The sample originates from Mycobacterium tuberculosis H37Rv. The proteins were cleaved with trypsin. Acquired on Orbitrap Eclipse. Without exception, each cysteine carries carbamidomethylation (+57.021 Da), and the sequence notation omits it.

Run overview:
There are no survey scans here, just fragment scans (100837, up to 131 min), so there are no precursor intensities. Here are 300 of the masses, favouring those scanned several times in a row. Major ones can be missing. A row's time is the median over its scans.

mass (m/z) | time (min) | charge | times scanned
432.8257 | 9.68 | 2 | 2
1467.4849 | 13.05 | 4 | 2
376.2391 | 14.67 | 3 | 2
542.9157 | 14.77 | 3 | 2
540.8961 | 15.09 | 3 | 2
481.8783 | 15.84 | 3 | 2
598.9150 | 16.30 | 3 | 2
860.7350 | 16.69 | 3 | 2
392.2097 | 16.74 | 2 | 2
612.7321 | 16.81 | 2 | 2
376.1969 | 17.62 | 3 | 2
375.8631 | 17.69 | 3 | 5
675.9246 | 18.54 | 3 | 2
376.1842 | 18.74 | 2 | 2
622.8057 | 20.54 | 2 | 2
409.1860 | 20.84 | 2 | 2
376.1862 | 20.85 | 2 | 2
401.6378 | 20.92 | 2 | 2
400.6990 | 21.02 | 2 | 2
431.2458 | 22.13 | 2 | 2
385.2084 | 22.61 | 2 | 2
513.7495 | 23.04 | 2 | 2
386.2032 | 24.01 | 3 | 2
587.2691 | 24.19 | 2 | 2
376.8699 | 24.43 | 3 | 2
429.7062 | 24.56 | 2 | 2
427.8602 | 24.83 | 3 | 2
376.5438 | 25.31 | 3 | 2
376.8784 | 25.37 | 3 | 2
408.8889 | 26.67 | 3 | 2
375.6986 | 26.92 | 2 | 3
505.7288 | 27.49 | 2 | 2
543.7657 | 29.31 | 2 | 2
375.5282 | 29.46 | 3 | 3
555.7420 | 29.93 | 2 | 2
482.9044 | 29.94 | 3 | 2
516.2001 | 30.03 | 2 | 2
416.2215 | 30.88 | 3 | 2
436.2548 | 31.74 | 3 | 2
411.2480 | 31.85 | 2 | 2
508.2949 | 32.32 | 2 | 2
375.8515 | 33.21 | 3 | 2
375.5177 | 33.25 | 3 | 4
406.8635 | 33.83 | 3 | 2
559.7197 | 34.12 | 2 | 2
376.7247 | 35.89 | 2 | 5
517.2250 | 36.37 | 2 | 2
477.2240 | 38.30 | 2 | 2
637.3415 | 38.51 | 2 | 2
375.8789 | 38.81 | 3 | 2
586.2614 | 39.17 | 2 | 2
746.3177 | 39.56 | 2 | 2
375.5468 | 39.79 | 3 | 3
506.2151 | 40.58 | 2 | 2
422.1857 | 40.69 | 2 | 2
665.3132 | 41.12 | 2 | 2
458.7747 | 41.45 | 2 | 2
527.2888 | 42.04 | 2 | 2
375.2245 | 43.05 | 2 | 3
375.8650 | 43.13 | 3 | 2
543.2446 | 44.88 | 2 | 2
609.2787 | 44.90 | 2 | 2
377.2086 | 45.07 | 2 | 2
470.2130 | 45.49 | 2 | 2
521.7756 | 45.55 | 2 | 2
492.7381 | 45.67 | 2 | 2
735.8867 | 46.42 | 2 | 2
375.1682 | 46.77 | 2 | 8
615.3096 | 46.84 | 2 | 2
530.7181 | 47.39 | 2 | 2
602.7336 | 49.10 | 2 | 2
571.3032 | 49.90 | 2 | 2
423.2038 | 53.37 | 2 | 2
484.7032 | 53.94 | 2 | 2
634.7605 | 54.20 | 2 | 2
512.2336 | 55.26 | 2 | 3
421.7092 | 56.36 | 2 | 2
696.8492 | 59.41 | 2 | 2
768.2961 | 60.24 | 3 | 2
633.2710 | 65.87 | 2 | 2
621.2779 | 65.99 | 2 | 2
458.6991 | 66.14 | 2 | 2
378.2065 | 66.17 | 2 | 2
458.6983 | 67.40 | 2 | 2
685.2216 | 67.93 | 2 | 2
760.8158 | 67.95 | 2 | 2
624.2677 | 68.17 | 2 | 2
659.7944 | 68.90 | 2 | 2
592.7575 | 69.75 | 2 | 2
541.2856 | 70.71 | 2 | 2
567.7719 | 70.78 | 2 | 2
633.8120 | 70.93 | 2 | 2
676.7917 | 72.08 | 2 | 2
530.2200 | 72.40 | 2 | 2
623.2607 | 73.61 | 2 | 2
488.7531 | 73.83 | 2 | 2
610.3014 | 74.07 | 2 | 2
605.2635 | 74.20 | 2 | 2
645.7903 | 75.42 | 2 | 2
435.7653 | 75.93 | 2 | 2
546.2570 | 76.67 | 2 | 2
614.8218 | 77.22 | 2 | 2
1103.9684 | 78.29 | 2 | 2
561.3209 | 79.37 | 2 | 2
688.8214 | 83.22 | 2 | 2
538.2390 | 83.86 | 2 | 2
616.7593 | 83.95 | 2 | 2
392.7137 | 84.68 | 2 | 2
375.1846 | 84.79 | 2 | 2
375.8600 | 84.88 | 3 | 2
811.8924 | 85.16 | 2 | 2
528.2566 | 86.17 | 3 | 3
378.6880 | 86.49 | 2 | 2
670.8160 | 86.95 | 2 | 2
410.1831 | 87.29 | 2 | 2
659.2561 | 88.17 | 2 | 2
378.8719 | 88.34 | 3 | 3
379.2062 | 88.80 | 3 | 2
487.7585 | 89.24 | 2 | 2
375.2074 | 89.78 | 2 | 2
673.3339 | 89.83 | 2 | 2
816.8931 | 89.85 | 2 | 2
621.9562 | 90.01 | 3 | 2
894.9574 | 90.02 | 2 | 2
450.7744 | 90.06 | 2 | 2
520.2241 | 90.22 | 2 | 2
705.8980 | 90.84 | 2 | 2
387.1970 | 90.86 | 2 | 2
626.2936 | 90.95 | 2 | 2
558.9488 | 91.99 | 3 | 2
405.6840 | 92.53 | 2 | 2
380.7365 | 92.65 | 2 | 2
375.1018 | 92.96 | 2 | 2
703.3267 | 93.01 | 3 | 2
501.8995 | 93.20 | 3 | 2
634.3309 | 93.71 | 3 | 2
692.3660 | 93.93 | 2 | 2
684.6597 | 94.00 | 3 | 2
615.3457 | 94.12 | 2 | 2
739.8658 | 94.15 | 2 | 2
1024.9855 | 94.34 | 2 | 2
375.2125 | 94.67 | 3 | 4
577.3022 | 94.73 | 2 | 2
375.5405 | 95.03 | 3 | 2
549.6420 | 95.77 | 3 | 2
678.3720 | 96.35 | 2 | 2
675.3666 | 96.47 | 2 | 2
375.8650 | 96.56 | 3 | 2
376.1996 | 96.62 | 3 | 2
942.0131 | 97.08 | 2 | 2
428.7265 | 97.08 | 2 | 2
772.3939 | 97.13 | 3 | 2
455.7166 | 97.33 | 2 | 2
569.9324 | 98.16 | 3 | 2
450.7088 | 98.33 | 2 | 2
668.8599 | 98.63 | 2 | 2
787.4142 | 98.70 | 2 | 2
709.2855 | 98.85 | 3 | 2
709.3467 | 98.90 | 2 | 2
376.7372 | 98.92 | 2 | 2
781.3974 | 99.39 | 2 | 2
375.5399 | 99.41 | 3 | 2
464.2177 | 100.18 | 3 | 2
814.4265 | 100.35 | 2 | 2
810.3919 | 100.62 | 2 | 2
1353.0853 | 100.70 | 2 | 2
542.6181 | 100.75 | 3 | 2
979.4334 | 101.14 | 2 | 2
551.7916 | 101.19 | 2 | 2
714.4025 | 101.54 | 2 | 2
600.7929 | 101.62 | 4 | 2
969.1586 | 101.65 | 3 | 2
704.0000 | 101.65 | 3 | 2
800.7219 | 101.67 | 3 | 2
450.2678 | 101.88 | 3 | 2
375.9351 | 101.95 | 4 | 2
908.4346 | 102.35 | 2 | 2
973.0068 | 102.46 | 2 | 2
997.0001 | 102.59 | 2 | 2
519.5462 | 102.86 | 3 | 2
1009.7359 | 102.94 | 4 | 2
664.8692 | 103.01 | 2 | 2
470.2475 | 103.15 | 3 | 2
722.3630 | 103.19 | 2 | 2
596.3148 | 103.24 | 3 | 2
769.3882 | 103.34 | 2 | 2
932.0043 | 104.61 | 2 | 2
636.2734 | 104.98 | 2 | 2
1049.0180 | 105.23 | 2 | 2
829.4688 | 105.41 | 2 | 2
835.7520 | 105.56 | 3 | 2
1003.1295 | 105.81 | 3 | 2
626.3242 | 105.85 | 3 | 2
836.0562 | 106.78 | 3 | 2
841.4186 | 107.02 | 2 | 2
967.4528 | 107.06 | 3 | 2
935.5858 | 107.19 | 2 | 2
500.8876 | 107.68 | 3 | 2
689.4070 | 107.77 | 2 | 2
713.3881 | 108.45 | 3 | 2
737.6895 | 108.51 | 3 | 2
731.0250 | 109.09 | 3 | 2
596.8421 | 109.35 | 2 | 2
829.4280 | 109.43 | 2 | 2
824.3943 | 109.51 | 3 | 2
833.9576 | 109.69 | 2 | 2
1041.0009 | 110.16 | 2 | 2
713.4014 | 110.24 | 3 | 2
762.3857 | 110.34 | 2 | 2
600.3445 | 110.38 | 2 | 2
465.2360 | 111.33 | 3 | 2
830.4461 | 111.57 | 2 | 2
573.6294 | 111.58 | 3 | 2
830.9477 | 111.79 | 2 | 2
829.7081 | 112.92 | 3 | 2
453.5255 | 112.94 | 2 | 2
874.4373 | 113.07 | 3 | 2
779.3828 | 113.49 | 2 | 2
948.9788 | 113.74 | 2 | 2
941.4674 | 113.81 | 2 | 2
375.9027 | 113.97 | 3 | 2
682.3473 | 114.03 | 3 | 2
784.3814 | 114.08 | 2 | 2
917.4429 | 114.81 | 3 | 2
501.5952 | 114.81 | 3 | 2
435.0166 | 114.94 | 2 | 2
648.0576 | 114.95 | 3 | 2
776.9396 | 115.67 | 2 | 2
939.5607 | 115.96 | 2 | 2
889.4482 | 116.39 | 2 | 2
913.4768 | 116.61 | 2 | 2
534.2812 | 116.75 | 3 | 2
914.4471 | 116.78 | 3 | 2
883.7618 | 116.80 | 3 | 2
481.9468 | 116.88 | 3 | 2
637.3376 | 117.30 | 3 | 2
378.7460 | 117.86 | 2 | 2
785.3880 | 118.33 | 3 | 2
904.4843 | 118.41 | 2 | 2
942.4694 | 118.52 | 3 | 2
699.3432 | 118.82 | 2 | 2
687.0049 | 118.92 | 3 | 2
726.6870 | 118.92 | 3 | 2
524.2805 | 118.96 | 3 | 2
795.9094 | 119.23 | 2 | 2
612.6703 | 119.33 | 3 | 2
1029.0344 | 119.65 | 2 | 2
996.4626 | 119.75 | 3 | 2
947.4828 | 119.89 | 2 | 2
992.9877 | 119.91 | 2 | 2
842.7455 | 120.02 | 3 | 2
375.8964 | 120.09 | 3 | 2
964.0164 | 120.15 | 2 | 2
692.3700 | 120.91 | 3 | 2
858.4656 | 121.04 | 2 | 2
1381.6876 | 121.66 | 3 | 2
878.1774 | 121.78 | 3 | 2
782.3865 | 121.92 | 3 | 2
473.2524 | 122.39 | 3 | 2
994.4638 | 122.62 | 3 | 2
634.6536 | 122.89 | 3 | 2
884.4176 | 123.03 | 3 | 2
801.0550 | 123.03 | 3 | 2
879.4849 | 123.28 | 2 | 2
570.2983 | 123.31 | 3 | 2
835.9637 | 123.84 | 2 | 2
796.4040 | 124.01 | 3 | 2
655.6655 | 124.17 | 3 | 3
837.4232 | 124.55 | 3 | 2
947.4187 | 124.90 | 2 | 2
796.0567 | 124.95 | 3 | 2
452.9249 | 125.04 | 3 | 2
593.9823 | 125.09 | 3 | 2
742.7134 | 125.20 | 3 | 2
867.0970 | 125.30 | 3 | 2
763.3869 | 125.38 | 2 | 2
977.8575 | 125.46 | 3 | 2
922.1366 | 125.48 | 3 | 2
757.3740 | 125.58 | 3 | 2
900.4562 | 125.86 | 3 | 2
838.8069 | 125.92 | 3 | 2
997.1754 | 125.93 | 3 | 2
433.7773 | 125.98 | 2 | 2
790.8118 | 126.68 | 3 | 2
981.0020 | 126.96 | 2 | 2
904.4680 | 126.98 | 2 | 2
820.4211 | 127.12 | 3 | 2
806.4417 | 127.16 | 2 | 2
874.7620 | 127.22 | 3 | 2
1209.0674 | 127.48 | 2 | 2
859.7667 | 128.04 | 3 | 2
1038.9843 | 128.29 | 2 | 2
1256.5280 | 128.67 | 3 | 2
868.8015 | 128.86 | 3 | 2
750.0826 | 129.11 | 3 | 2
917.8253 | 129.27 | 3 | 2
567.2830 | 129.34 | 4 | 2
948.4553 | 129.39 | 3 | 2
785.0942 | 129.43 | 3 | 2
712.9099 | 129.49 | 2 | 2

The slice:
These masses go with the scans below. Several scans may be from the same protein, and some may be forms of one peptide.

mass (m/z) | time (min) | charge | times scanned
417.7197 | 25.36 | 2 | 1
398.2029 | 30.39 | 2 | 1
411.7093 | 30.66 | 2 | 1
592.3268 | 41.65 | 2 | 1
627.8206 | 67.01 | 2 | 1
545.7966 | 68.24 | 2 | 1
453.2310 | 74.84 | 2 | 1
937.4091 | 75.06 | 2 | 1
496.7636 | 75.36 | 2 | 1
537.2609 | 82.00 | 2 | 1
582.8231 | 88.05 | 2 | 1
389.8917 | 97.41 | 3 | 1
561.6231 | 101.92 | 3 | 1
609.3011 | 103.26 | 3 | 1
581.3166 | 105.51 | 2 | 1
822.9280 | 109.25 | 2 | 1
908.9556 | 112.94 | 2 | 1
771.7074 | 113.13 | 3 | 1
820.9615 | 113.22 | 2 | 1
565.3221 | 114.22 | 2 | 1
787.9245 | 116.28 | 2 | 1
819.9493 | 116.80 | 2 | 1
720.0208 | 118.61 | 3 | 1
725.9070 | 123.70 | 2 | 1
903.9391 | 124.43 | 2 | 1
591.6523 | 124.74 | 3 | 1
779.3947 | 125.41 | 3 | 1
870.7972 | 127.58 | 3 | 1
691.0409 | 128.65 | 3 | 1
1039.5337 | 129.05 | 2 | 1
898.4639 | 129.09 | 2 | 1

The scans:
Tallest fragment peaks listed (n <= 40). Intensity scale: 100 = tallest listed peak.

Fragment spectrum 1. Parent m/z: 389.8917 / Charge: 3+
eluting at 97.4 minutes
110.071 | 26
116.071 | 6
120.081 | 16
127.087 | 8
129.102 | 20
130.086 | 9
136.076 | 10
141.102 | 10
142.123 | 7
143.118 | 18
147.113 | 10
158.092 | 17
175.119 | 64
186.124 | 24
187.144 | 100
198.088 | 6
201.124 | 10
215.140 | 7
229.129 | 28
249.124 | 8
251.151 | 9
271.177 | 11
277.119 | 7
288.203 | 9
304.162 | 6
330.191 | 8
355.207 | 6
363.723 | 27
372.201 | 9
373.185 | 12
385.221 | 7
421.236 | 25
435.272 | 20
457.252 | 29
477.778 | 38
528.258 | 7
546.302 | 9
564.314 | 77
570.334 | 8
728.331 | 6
Matched peaks:
  158.092 y1-NH3
  175.119 y1
  186.124 a2
  229.129 y4++
  355.207 y6-NH3++
  363.723 y6++
  385.221 internal IDR
  421.236 y7++
  457.252 y4
  477.778 y8++
  570.334 y5
Call: NVIDRIPQGR [0.99]
From: Mannose-1-phosphate guanylyltransferase (manB, L7N6A5)

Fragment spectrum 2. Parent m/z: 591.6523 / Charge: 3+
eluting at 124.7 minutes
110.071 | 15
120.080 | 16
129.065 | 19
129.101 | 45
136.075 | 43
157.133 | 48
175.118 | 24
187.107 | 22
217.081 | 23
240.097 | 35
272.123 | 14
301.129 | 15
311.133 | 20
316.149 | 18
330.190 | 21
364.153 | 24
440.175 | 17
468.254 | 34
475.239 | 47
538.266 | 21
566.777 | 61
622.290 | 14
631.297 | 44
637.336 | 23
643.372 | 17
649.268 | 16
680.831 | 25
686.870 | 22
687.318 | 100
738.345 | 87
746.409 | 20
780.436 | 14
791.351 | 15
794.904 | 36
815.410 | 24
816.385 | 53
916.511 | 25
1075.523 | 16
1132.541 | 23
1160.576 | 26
Matched peaks:
  129.101 y1-H2O
  157.133 a2
  637.336 y11++
  686.870 y12++
  746.409 y6
  794.904 y14++
  916.511 y8
  1160.576 y10
Call: ALSEVLDEGLELNSRK [0.90]
From: Antitoxin VapB31 (vapB31, O53811)

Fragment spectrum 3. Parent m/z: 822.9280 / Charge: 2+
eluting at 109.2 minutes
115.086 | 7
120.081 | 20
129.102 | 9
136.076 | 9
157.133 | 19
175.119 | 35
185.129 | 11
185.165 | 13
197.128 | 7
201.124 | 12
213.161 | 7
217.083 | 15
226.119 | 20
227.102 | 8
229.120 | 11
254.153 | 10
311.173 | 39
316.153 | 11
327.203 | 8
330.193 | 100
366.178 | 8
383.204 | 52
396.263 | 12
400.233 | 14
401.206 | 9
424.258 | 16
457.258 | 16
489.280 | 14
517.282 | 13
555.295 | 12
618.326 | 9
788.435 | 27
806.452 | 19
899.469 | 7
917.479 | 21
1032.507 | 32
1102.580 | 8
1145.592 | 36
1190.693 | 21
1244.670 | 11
Matched peaks:
  157.133 a2
  175.119 y1
  185.129 b2
  254.153 b3-H2O
  316.153 internal SEV
  401.206 b4
  489.280 y4
  618.326 y5
  788.435 y7
  899.469 y8-H2O
  917.479 y8
  1032.507 y9
  1145.592 y10
  1244.670 y11
Call: ALSEVLDEGLELNSR [0.99]
From: Antitoxin VapB31 (vapB31, O53811)

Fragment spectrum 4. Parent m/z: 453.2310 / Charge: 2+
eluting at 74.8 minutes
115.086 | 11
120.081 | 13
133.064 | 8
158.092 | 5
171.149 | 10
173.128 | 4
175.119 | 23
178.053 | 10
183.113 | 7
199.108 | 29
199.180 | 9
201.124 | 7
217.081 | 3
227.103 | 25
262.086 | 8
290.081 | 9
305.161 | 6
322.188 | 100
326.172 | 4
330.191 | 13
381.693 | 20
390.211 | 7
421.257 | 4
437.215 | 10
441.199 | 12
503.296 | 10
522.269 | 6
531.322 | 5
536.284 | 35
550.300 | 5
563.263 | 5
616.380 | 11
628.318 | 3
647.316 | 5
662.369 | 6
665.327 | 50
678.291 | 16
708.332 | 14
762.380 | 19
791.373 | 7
Matched peaks:
  115.086 a2
  120.081 imm F
  158.092 y1-NH3
  175.119 y1
  199.108 internal PE-CO
  227.103 internal PE
  305.161 y2-NH3
  322.188 y2
  326.172 internal PEV
  381.693 y6++
  437.215 y3
  441.199 internal PEVD
  536.284 y4
  647.316 y5-H2O
  665.327 y5
  762.380 y6
Call: AAPEVDFR isolated at M+1 [0.90]
From: Quinolinate synthase (nadA, P9WJK1)

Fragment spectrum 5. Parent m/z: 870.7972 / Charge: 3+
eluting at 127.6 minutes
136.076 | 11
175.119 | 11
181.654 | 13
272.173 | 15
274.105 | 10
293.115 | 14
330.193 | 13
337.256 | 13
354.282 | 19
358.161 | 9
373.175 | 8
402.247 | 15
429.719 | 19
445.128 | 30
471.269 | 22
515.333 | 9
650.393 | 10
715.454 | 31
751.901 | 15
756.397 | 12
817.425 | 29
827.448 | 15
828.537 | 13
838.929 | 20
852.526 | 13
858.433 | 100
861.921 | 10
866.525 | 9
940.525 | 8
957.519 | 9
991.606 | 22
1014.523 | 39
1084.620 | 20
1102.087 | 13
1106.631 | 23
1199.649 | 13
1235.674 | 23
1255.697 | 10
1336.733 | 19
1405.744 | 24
Matched peaks:
  136.076 imm Y
  175.119 y1
  429.719 y9++
  650.393 b7
  858.433 y9
  1014.523 y11
Call: AGLPPTLAVAGSYLDGIGVPACVGAAGR [0.60]
From: Coproporphyrinogen III oxidase (cgoX, P9WMP1), if the peptide is right
Likely interfering peptide: M[Oxidation]PCTEDYLSLILNR [z=2] - y3 402.247, y4 515.333, y6 715.454, y7 828.537, y8 991.606, y9 1106.631, y10 1235.674

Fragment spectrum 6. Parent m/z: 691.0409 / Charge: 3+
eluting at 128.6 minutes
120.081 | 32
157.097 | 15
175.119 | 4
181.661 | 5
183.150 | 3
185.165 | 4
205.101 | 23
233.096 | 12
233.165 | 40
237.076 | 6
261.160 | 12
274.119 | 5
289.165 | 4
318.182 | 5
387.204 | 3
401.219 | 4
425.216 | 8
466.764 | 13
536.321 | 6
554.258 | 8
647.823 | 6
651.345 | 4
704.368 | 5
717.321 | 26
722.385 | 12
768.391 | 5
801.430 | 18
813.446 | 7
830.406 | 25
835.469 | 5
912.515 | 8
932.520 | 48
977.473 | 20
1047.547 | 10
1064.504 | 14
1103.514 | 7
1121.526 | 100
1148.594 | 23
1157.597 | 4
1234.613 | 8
Matched peaks:
  401.219 y7++
  801.430 y7
  813.446 b7
  912.515 b8
  1157.597 b10
Call: IREAETIVMNLPICGQVK [0.90]
From: Uncharacterized protein (Rv0424c, P96270)
Likely interfering peptide: TMTDPIADFLTR [z=2] - y1 175.119, b2 233.096, y4 536.321, y5 651.345, y6 722.385, y7 835.469, y8 932.520, y9 1047.547, y10 1148.594

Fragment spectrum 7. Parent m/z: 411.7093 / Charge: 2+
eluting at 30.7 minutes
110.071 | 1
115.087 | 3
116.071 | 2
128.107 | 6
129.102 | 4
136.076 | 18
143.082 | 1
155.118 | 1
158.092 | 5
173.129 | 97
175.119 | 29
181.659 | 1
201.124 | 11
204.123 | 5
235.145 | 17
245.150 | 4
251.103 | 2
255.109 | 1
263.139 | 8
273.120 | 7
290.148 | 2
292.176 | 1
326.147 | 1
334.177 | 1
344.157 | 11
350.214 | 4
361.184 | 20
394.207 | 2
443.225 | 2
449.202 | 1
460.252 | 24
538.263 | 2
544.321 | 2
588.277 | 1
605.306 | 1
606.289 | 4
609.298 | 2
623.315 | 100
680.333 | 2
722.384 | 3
Matched peaks:
  115.087 a2
  143.082 b2
  158.092 y1-NH3
  175.119 y1
  273.120 y2-NH3
  290.148 y2
  538.263 y4
  609.298 y5
  680.333 y6
Call: AAAATFDR [0.90]
From: Arginine biosynthesis bifunctional protein ArgJ (argJ, P9WPZ3)
Likely interfering peptide: TVYVADR [z=2] - b2 201.124, y3 361.184, y4 460.252, y5 623.315, y6 722.384

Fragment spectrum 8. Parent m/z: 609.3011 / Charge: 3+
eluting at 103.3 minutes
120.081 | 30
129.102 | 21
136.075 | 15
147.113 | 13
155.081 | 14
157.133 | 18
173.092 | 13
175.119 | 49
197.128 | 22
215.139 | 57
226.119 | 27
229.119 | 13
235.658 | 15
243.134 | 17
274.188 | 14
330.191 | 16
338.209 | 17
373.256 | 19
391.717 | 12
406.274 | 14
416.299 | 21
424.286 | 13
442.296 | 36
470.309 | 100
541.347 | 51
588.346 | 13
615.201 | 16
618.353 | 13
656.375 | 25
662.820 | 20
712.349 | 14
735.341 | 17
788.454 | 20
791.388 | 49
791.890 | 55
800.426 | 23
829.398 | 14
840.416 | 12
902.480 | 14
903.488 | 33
Matched peaks:
  120.081 imm F
  136.075 imm Y
  175.119 y1
  391.717 y6++
  662.820 y10++
  712.349 y11++
  791.388 y13++
  791.890 y13++ M+1
Call: FPGTVTYYDRPEQPR [0.90]
From: Possible exported protein (Rv0633c, P96923)

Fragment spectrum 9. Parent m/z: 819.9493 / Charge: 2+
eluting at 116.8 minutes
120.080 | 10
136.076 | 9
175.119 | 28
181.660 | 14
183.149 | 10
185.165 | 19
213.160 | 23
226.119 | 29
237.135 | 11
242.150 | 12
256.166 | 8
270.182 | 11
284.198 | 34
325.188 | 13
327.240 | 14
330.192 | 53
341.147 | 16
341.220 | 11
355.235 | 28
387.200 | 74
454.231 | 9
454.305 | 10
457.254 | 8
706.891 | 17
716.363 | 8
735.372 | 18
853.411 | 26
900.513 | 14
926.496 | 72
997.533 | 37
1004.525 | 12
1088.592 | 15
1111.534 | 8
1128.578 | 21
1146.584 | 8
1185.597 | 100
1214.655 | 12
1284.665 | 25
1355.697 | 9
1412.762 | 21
Matched peaks:
  175.119 y1
  185.165 a2
  213.160 b2
  242.150 internal AAV
  256.166 internal LAA
  284.198 b3
  327.240 a4
  355.235 b4
  387.200 y3
  454.305 b5
  716.363 y6
  926.496 y8
  997.533 y9
  1128.578 y10
  1185.597 y11
  1284.665 y12
  1355.697 y13
Call: VLAAVGMAPITLDPDR [0.99]
From: Arginine biosynthesis bifunctional protein ArgJ (argJ, P9WPZ3)

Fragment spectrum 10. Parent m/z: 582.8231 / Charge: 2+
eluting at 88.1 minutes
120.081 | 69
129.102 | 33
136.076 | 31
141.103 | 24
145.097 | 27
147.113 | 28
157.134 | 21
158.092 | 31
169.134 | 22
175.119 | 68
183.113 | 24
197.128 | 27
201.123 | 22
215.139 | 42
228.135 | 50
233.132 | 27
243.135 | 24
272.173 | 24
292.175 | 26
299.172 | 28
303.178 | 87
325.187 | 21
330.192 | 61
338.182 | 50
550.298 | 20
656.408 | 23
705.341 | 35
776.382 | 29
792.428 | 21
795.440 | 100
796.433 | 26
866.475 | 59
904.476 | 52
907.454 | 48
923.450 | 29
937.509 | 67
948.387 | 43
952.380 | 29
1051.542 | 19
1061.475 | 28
Matched peaks:
  136.076 imm Y
  158.092 y1-NH3
  175.119 y1
  228.135 b2
  299.172 b3
  795.440 y7
  866.475 y8
  937.509 y9
Call: LNAAGSVYLTR [0.99]
From: Probable quinone reductase Qor (NADPH:quinone reductase) (Zeta-crystallin homolog protein) (qor, O53146)

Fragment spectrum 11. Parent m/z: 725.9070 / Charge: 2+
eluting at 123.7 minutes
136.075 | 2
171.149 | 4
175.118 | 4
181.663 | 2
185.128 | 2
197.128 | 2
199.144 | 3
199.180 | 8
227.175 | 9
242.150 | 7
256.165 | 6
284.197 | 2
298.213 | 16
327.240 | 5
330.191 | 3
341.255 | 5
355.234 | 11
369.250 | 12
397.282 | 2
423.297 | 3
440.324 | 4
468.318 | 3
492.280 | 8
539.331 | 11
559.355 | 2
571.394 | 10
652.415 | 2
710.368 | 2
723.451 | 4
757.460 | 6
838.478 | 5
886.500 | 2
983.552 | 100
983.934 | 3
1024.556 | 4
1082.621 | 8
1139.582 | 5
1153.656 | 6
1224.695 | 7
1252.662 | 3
Matched peaks:
  171.149 a2
  175.118 y1
  199.144 b2
  539.331 y5
  652.415 y6
  723.451 y7
  838.478 y8
  1024.556 y9
  1139.582 y10
  1252.662 y11
Call: VVLDWDALPPVAR [0.99]
From: Possible exported protein (Rv0633c, P96923)
Likely interfering peptide: LLAAVPEADALLVR [z=2] - b2 227.175, b3 298.213, b4 369.250, b5 468.318, y5 571.394, y7 757.460, y8 886.500, y9 983.552, y10 1082.621, y11 1153.656, y12 1224.695

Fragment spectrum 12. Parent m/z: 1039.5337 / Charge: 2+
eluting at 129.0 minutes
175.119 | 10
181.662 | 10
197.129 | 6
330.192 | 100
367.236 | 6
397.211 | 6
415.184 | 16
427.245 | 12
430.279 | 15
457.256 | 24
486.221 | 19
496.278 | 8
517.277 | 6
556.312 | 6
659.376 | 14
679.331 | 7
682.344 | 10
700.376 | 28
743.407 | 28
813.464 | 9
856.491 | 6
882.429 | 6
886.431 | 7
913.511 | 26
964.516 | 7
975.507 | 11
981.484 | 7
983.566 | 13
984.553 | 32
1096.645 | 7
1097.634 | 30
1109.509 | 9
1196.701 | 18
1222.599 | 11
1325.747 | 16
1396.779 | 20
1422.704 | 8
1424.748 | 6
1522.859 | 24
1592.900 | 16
Matched peaks:
  175.119 y1
  397.211 b4-H2O
  856.491 b9
  1097.634 b12
  1109.509 y11
  1222.599 y12
  1422.704 y14
Call: IATEAGITVIAGMFTPTGDGR [0.90]
From: Hydrolase Rv0480c (Rv0480c, P9WJ01)

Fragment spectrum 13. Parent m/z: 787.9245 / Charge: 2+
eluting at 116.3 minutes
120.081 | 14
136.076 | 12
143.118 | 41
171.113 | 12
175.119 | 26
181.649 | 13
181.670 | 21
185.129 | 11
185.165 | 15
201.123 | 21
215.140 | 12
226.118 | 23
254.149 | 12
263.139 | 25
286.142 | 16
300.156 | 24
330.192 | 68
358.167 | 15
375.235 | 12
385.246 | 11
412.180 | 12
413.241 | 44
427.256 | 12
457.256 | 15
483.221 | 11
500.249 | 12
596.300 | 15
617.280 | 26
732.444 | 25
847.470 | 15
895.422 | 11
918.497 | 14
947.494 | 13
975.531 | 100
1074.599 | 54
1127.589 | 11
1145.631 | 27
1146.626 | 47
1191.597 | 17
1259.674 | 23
Matched peaks:
  175.119 y1
  226.118 b3-H2O
  300.156 internal ADL
  375.235 y3
  412.180 b5-NH3
  483.221 b6-NH3
  500.249 b6
  732.444 y6
  847.470 y7
  975.531 y9
  1074.599 y10
  1145.631 y11
  1146.626 y11 M+1
  1259.674 y12
Call: AATANAVGADLMISLR isolated at M+1 [0.99]
From: N-acetylmuramoyl-L-alanine amidase CwlM (cwlM, L7N653)

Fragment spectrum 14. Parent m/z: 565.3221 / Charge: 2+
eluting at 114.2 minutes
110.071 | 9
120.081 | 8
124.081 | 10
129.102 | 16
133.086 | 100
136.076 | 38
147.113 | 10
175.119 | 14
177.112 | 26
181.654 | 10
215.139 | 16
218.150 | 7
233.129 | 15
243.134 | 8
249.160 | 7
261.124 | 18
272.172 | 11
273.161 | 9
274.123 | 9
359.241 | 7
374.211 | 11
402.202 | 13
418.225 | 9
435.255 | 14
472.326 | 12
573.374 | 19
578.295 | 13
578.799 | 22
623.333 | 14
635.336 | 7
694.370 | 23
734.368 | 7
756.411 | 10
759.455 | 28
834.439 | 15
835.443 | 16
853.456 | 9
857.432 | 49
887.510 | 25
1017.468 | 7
Matched peaks:
  175.119 y1
  215.139 a2
  243.134 b2
  359.241 y3
  435.255 y7-H2O++
  472.326 y4
  573.374 y5
  759.455 y6
  887.510 y7
Call: LEQWTLLAR [0.99]
From: Hydrolase Rv0480c (Rv0480c, P9WJ01)

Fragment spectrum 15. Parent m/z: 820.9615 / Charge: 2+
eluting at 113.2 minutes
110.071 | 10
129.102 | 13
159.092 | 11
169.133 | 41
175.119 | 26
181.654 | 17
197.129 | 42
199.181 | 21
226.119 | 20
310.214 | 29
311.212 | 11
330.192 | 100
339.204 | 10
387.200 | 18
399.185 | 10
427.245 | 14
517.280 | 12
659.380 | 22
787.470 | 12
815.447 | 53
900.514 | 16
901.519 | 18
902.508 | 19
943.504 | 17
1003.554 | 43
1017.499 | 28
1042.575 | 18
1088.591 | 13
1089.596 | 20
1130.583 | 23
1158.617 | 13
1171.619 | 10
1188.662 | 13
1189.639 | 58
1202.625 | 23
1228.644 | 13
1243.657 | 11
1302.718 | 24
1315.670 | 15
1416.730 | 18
Matched peaks:
  159.092 imm W
  175.119 y1
  310.214 internal PVL
  339.204 b4
  902.508 y8
  1003.554 y9
  1171.619 y10-H2O
  1189.639 y10
  1302.718 y11
Call: AAPVLWTQQVLTTGR [0.90]
From: Arginine biosynthesis bifunctional protein ArgJ (argJ, P9WPZ3)
Likely interfering peptide: ILTSGEVQPAIDMLR [z=2] - y7 815.447, y8 943.504, y9 1042.575, y11 1228.644, y12 1315.670

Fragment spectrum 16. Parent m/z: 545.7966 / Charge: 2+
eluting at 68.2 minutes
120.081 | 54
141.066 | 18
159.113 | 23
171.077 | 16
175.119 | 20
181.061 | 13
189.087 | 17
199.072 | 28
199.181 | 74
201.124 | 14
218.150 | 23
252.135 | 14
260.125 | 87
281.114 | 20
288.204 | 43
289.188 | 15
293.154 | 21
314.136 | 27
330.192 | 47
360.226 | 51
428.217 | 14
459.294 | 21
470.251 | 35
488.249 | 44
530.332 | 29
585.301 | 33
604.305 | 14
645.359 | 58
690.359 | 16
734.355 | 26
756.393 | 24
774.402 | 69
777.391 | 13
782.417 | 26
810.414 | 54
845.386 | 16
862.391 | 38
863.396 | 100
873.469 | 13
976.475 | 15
Matched peaks: none made
Call: not identified
Part of the spectrum fits: ESVEDAVAAAK [z=2] - y2 218.150, y3 289.188, y4 360.226, y5 459.294, y6 530.332, y7 645.359, y8 774.402, y9 873.469

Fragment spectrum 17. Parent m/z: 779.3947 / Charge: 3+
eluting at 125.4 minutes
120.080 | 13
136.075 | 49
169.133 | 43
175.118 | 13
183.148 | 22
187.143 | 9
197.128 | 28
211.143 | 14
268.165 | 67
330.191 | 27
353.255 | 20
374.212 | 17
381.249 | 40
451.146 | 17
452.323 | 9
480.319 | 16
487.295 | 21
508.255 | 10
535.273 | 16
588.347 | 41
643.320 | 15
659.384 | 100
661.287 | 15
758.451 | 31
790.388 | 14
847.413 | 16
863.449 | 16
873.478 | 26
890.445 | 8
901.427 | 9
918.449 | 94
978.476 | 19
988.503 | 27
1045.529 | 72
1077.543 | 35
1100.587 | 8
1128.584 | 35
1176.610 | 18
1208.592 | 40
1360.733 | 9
Matched peaks:
  120.080 imm F
  136.075 imm Y
  175.118 y1
  183.148 internal PL-CO
  187.143 a2
  197.128 b2-H2O
  211.143 internal PL
  374.212 y3
  451.146 internal YGDD
  487.295 y4
  508.255 b9++
  588.347 y5
  643.320 b5
  659.384 y6
  661.287 internal PLYGDD
  758.451 y7
  790.388 b6
  847.413 b7
  873.478 y8
  901.427 b8-NH3
  918.449 b8
  988.503 y9
  1045.529 y10
  1100.587 a10
  1128.584 b10
  1208.592 y11
Call: TLYHQFGAPLYGDDVATLQAR [0.99]
From: N-acetylmuramoyl-L-alanine amidase CwlM (cwlM, L7N653)

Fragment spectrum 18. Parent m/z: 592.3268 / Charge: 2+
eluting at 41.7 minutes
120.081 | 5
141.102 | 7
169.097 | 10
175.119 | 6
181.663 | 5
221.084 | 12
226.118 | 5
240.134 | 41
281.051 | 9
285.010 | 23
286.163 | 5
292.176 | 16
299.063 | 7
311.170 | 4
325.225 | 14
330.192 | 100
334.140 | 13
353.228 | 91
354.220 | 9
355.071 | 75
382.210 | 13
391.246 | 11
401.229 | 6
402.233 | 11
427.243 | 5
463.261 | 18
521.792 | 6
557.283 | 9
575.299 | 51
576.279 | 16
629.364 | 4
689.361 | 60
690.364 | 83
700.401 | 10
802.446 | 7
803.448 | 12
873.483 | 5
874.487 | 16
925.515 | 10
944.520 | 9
Matched peaks:
  175.119 y1
  240.134 b3
  311.170 b4
  382.210 b5
  689.361 y7
  802.446 y8
  873.483 y9
  944.520 y10
Call: AAPAAIPSGTTAR [0.90]
From: Serine/threonine-protein kinase PknA (pknA, P9WI83)

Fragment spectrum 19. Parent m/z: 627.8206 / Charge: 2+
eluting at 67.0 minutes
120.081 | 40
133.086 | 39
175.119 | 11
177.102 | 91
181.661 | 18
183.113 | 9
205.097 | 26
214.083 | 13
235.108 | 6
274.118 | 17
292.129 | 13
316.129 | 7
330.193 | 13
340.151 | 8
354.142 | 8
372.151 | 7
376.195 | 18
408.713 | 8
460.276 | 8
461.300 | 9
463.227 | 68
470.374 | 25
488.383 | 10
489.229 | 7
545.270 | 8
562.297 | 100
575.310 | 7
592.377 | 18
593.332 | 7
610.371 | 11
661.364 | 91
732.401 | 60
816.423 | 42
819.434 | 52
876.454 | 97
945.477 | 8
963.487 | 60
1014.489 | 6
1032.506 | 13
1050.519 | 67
Matched peaks:
  175.119 y1
  183.113 a2
  340.151 b3
  408.713 y7++
  816.423 y7
Call: [Gln->pyro-Glu]-QVEVPTEVSQR [0.90]
From: Possible exported protein (Rv0633c, P96923)

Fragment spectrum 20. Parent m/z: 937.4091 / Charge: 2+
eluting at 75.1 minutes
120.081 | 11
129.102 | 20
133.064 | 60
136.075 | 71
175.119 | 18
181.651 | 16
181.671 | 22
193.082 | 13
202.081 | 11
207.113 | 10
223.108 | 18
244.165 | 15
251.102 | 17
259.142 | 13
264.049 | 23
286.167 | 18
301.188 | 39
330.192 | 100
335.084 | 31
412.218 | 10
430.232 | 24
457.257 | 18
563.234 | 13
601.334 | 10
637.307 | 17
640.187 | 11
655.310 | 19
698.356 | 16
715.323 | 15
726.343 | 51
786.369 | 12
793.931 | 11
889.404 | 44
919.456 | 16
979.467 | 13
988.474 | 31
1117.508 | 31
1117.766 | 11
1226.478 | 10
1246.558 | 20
Matched peaks:
  136.075 imm Y
  193.082 y2
  655.310 b6
  726.343 b7
  889.404 b8
  988.474 b9
  1117.508 b10
  1246.558 b11
Call: TTDLSHAYVEENSAYSS [0.90]
From: Arginine biosynthesis bifunctional protein ArgJ (argJ, P9WPZ3)

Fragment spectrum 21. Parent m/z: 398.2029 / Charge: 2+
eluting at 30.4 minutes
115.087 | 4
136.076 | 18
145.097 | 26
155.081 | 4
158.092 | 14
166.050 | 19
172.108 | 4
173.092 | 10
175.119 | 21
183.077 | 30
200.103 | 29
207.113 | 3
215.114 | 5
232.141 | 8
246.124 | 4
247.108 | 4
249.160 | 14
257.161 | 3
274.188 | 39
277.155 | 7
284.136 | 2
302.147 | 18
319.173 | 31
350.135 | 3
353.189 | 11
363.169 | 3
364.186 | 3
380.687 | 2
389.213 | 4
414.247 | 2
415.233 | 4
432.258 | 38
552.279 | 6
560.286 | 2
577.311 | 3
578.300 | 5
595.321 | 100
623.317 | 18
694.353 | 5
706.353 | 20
Matched peaks:
  136.076 imm Y
  145.097 a2
  155.081 b2-H2O
  158.092 y1-NH3
  173.092 b2
  175.119 y1
  257.161 y2-NH3
  274.188 y2
  350.135 internal AYD
  389.213 y3
  552.279 y4
  623.317 y5
  694.353 y6
Call: TAAYDVR [0.99]
From: Possible exported protein (Rv0633c, P96923)
Likely interfering peptide: AQYLSGR [z=2] - b2 200.103, y2 232.141, y3 319.173, b3 363.169, y4 432.258, y5 595.321

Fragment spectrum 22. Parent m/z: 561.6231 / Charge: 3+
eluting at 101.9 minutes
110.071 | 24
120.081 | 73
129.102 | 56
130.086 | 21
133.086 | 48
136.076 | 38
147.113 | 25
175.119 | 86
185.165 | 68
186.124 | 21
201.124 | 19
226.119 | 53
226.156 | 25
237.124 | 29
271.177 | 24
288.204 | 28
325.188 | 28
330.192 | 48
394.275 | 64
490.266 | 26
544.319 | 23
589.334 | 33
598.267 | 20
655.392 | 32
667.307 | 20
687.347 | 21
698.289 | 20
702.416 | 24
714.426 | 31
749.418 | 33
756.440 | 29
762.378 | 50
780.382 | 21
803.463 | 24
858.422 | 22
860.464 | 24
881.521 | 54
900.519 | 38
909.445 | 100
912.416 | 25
Matched peaks:
  110.071 imm H
  175.119 y1
  271.177 y5++
  288.204 y2
  598.267 b5
  655.392 y7
  756.440 y8
Call: M[Oxidation]HAIEVTETGGPGVLR [0.90]
From: Probable quinone reductase Qor (NADPH:quinone reductase) (Zeta-crystallin homolog protein) (qor, O53146)

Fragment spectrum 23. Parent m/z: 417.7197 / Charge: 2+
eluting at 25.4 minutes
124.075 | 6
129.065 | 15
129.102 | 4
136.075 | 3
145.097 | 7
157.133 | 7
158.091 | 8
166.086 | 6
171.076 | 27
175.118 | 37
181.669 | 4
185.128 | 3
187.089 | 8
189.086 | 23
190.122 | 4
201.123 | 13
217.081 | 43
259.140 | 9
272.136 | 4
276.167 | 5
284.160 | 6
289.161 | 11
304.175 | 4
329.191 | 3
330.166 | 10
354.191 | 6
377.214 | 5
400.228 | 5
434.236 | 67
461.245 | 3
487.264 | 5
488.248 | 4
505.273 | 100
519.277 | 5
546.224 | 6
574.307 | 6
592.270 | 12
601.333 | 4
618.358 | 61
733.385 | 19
Matched peaks:
  129.065 internal AG
  157.133 internal LA-CO
  158.091 y1-NH3
  175.118 y1
  185.128 internal LA
  189.086 a2
  217.081 b2
  259.140 y2-NH3
  276.167 y2
  330.166 b3
  377.214 y3
  434.236 y4
  487.264 y5-H2O
  488.248 y5-NH3
  505.273 y5
  601.333 y6-NH3
  618.358 y6
  733.385 y7
Call: TDLAGTTR [0.99]
From: Arginine biosynthesis bifunctional protein ArgJ (argJ, P9WPZ3)

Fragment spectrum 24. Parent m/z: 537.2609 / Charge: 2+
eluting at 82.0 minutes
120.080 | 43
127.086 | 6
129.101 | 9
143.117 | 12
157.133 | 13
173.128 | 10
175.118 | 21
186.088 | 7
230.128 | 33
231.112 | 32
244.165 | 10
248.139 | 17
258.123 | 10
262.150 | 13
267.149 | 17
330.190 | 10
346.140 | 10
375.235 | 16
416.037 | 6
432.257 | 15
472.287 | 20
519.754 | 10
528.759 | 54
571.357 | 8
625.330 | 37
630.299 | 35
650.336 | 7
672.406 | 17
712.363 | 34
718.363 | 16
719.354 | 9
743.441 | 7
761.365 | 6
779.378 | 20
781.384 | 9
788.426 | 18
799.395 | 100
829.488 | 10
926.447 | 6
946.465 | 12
Matched peaks:
  120.080 imm F
  129.101 y1-H2O
  267.149 a2
  650.336 y6
  761.365 y7-H2O
  779.378 y7
  926.447 y8
Call: FFETTDSVK [0.90]
From: Putative Rieske 2Fe-2S iron-sulfur protein Rv3818 (Rv3818, P9WH21)
Likely interfering peptide: QFSSSYLSR [z=2] - y1 175.118, y2 262.150, y3 375.235, y5 625.330, y6 712.363, y7 799.395, y8 946.465

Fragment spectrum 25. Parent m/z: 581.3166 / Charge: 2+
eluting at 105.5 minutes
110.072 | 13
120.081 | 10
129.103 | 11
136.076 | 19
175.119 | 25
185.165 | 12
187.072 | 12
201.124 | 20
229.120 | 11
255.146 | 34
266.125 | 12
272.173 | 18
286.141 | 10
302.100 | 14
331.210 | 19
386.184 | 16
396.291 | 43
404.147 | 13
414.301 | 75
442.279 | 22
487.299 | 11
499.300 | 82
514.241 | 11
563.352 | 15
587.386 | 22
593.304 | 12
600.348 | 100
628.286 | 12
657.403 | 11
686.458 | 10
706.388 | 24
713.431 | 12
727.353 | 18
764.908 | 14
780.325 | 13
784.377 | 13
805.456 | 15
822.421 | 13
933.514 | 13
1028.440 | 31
Matched peaks:
  120.081 imm F
  175.119 y1
  201.124 a2
  229.120 b2
  286.141 b3
  331.210 y3
  593.304 y5
  706.388 y6
  805.456 y7
  933.514 y9
Call: LDGAVIFDGVR [0.99]
From: Mannose-1-phosphate guanylyltransferase (manB, L7N6A5)
Likely interfering peptide: TFHQGGVGEDITGGLPR [z=3] - y2 272.173, b3 386.184, y4 442.279, y5 499.300, b4 514.241, y6 600.348, b6 628.286, y7 713.431, b7 727.353, b8 784.377, b10 1028.440

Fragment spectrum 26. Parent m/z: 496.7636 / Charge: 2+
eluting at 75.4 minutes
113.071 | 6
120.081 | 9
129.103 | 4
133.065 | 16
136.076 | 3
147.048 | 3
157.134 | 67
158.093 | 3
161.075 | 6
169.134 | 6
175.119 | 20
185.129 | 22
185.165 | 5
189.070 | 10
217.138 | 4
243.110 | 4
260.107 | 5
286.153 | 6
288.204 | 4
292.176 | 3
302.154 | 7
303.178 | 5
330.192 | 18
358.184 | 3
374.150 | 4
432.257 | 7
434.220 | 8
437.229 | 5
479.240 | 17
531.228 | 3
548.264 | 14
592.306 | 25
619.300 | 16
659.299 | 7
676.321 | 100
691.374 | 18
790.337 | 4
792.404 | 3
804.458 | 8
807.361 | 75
Matched peaks:
  158.093 y1-NH3
  161.075 a2
  175.119 y1
  189.070 b2
  302.154 b3
  592.306 y5
  691.374 y6
  804.458 y7
Call: GMLVSTQTR [0.95]
From: N-acetylmuramoyl-L-alanine amidase CwlM (cwlM, L7N653)

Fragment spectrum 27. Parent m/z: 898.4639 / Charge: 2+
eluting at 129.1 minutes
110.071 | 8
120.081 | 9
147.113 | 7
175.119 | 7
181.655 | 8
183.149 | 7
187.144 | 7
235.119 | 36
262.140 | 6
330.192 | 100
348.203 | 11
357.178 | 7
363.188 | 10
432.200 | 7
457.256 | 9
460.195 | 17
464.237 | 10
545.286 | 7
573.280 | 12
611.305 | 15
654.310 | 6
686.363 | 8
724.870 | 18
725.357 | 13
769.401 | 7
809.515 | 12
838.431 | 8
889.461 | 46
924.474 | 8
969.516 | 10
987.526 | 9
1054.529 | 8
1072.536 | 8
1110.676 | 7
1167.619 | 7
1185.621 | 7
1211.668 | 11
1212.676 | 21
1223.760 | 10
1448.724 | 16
Matched peaks:
  110.071 imm H
  120.081 imm F
  147.113 y1
  235.119 b2
  262.140 y2
  330.192 b3-H2O
  348.203 b3
  357.178 internal EQV
  363.188 y3
  464.237 y4
  611.305 y5
  654.310 internal PAEQVE
  724.870 y13++
  889.461 precursor-H2O++
  924.474 y8
  1054.529 b10-H2O
  1072.536 b10
  1167.619 b11-H2O
  1185.621 b11
  1448.724 y13
Call: HPLPAEQVEAIFTTDK [0.99]
From: Putative Rieske 2Fe-2S iron-sulfur protein Rv3818 (Rv3818, P9WH21)

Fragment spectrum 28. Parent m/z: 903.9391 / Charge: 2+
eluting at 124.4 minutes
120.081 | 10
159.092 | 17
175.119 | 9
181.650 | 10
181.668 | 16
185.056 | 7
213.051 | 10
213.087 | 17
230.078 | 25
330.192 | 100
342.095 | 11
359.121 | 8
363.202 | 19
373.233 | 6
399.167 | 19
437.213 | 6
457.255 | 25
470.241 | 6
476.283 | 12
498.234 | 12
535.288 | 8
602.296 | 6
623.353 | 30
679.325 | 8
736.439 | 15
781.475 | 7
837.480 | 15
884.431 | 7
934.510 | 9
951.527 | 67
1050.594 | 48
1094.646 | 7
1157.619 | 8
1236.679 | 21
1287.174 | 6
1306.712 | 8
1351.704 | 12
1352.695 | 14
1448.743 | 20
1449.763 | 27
Matched peaks:
  120.081 imm F
  159.092 imm W
  175.119 y1
  213.051 b2-NH3
  213.087 internal PD
  230.078 b2
  342.095 b3-NH3
  359.121 b3
  363.202 y3
  399.167 internal PDW
  476.283 y4
  498.234 internal PDWV
  623.353 y5
  736.439 y6
  837.480 y7
  934.510 y8-NH3
  951.527 y8
  1050.594 y9
  1236.679 y10
  1351.704 y11
  1448.743 y12
Call: DNEPDWVNTIFLSTR [0.99]
From: Putative Rieske 2Fe-2S iron-sulfur protein Rv3818 (Rv3818, P9WH21)

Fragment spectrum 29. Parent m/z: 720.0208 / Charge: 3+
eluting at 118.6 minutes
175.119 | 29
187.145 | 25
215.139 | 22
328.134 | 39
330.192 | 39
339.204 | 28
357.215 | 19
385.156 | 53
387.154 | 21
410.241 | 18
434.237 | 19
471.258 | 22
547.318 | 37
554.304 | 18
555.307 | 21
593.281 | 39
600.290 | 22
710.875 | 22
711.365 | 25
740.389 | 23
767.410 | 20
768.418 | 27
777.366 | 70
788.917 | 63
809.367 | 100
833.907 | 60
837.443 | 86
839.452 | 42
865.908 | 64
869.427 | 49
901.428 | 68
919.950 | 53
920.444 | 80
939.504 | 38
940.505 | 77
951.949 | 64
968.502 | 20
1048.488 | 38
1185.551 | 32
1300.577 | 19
Matched peaks:
  175.119 y1
  187.145 internal LT-CO
  215.139 internal LT
  339.204 b4-H2O
  357.215 b4
  387.154 internal QEE
  410.241 b5-H2O
  434.237 y4
  547.318 y5
  593.281 y10++
  777.366 y14-CH4SO++
  809.367 y14++
  833.907 y15-CH4SO++
  865.908 y15++
  869.427 y16-CH4SO++
  901.428 y16++
  919.950 y17-CH4SO++
  920.444 y8
  951.949 y17++
  1048.488 y9
  1185.551 y10
  1300.577 y11
Call: AALTALGM[Oxidation]LDHQEEDLTTGR [0.99]
From: N-acetylmuramoyl-L-alanine amidase CwlM (cwlM, L7N653)

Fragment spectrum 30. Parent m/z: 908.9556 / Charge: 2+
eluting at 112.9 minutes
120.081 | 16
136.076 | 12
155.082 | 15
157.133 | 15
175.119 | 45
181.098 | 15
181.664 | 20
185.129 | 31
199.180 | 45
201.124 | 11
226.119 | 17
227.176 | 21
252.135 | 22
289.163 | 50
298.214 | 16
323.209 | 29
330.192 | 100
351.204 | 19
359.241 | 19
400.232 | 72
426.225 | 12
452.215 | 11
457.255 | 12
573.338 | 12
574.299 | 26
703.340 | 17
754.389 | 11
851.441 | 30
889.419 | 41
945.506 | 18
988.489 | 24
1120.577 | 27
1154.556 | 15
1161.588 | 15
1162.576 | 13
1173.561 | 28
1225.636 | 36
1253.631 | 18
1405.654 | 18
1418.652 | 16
Matched peaks:
  175.119 y1
  199.180 a2
  227.176 b2
  289.163 y2
  298.214 b3
  574.299 y5
  703.340 y6
  889.419 y7
  988.489 y8
  1173.561 y10
  1418.652 y13
Call: LIATGGMGQVWEAVDNR [0.99]
From: Serine/threonine-protein kinase PknA (pknA, P9WI83)

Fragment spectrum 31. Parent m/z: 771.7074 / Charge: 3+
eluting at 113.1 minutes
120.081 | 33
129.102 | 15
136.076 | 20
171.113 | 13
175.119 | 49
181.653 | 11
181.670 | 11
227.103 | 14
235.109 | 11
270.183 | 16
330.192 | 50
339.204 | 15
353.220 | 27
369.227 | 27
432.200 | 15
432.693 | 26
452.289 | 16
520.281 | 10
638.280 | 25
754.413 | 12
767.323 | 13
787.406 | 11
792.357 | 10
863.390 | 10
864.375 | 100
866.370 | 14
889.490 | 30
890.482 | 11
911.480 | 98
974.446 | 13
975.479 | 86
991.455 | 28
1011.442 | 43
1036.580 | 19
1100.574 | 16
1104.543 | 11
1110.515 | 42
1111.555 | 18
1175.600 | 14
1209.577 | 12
Matched peaks:
  120.081 imm F
  136.076 imm Y
  175.119 y1
  227.103 internal PE
  235.109 b2
  432.693 y7++
  638.280 y5
  767.323 y6
  792.357 b9
  863.390 b10
  864.375 y7
  991.455 b11
  1011.442 y8
  1104.543 b12
  1110.515 y9
  1209.577 y10
Call: YAGEAATAGAQLVVFPEATMCR [0.99]
From: Hydrolase Rv0480c (Rv0480c, P9WJ01)

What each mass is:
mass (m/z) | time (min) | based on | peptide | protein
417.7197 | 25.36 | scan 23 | TDLAGTTR | argJ
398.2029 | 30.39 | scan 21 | TAAYDVR | Possible exported protein (P96923)
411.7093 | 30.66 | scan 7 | AAAATFDR | argJ
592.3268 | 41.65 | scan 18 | AAPAAIPSGTTAR | pknA
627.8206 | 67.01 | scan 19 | [Gln->pyro-Glu]-QVEVPTEVSQR | Possible exported protein (P96923)
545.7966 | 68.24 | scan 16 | not assigned | -
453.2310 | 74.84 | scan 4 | AAPEVDFR isolated at M+1 | nadA
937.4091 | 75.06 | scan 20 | TTDLSHAYVEENSAYSS | argJ
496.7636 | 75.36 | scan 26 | GMLVSTQTR | cwlM
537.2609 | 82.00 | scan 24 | FFETTDSVK | Rv3818
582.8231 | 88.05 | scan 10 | LNAAGSVYLTR | qor
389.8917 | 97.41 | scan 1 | NVIDRIPQGR | manB
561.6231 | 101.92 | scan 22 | M[Oxidation]HAIEVTETGGPGVLR | qor
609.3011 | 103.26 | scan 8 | FPGTVTYYDRPEQPR | Possible exported protein (P96923)
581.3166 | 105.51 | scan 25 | LDGAVIFDGVR | manB
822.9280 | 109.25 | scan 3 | ALSEVLDEGLELNSR | vapB31
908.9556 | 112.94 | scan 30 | LIATGGMGQVWEAVDNR | pknA
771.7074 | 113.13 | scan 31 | YAGEAATAGAQLVVFPEATMCR | Rv0480c
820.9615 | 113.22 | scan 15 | AAPVLWTQQVLTTGR | argJ
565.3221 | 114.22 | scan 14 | LEQWTLLAR | Rv0480c
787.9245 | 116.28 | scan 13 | AATANAVGADLMISLR isolated at M+1 | cwlM
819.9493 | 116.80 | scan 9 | VLAAVGMAPITLDPDR | argJ
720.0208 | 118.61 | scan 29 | AALTALGM[Oxidation]LDHQEEDLTTGR | cwlM
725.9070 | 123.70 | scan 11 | VVLDWDALPPVAR | Possible exported protein (P96923)
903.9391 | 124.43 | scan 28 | DNEPDWVNTIFLSTR | Rv3818
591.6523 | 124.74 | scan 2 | ALSEVLDEGLELNSRK | vapB31
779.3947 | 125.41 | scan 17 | TLYHQFGAPLYGDDVATLQAR | cwlM
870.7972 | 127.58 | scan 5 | AGLPPTLAVAGSYLDGIGVPACVGAAGR (uncertain) | cgoX, if the peptide is right
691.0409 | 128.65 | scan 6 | IREAETIVMNLPICGQVK | Uncharacterized protein (P96270)
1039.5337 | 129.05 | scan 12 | IATEAGITVIAGMFTPTGDGR | Rv0480c
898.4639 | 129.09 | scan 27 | HPLPAEQVEAIFTTDK | Rv3818

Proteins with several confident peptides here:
- Scans 1 and 25: 2 peptides of Mannose-1-phosphate guanylyltransferase (manB, L7N6A5). These scans cover residues 182-191 and 285-295 of its 359 residues.
- Scans 2 and 3: 2 peptides of Antitoxin VapB31 (vapB31, O53811). These scans cover residues 70-85 of its 85 residues.
- Scans 7, 9, 15, 20 and 23: 5 peptides of Arginine biosynthesis bifunctional protein ArgJ (argJ, P9WPZ3). These scans cover residues 2-9, 62-76, 223-230, 326-341 and 388-404 of its 404 residues.
- Scans 8, 11, 19 and 21: 4 peptides of Possible exported protein (Rv0633c, P96923). These scans cover residues 85-91, 152-166, 182-194 and 255-265 of its 279 residues.
- Scans 10 and 22: 2 peptides of Probable quinone reductase Qor (NADPH:quinone reductase) (Zeta-crystallin homolog protein) (qor, O53146). These scans cover residues 1-16 and 256-266 of its 328 residues.
- Scans 12, 14 and 31: 3 peptides of Hydrolase Rv0480c (Rv0480c, P9WJ01). These scans cover residues 24-45, 68-88 and 179-187 of its 280 residues.
- Scans 13, 17, 26 and 29: 4 peptides of N-acetylmuramoyl-L-alanine amidase CwlM (cwlM, L7N653). These scans cover residues 26-45, 94-114, 255-270 and 350-358 of its 406 residues.
- Scans 18 and 30: 2 peptides of Serine/threonine-protein kinase PknA (pknA, P9WI83). These scans cover residues 18-34 and 292-304 of its 431 residues.
- Scans 24, 27 and 28: 3 peptides of Putative Rieske 2Fe-2S iron-sulfur protein Rv3818 (Rv3818, P9WH21). These scans cover residues 101-109, 287-302 and 402-416 of its 516 residues.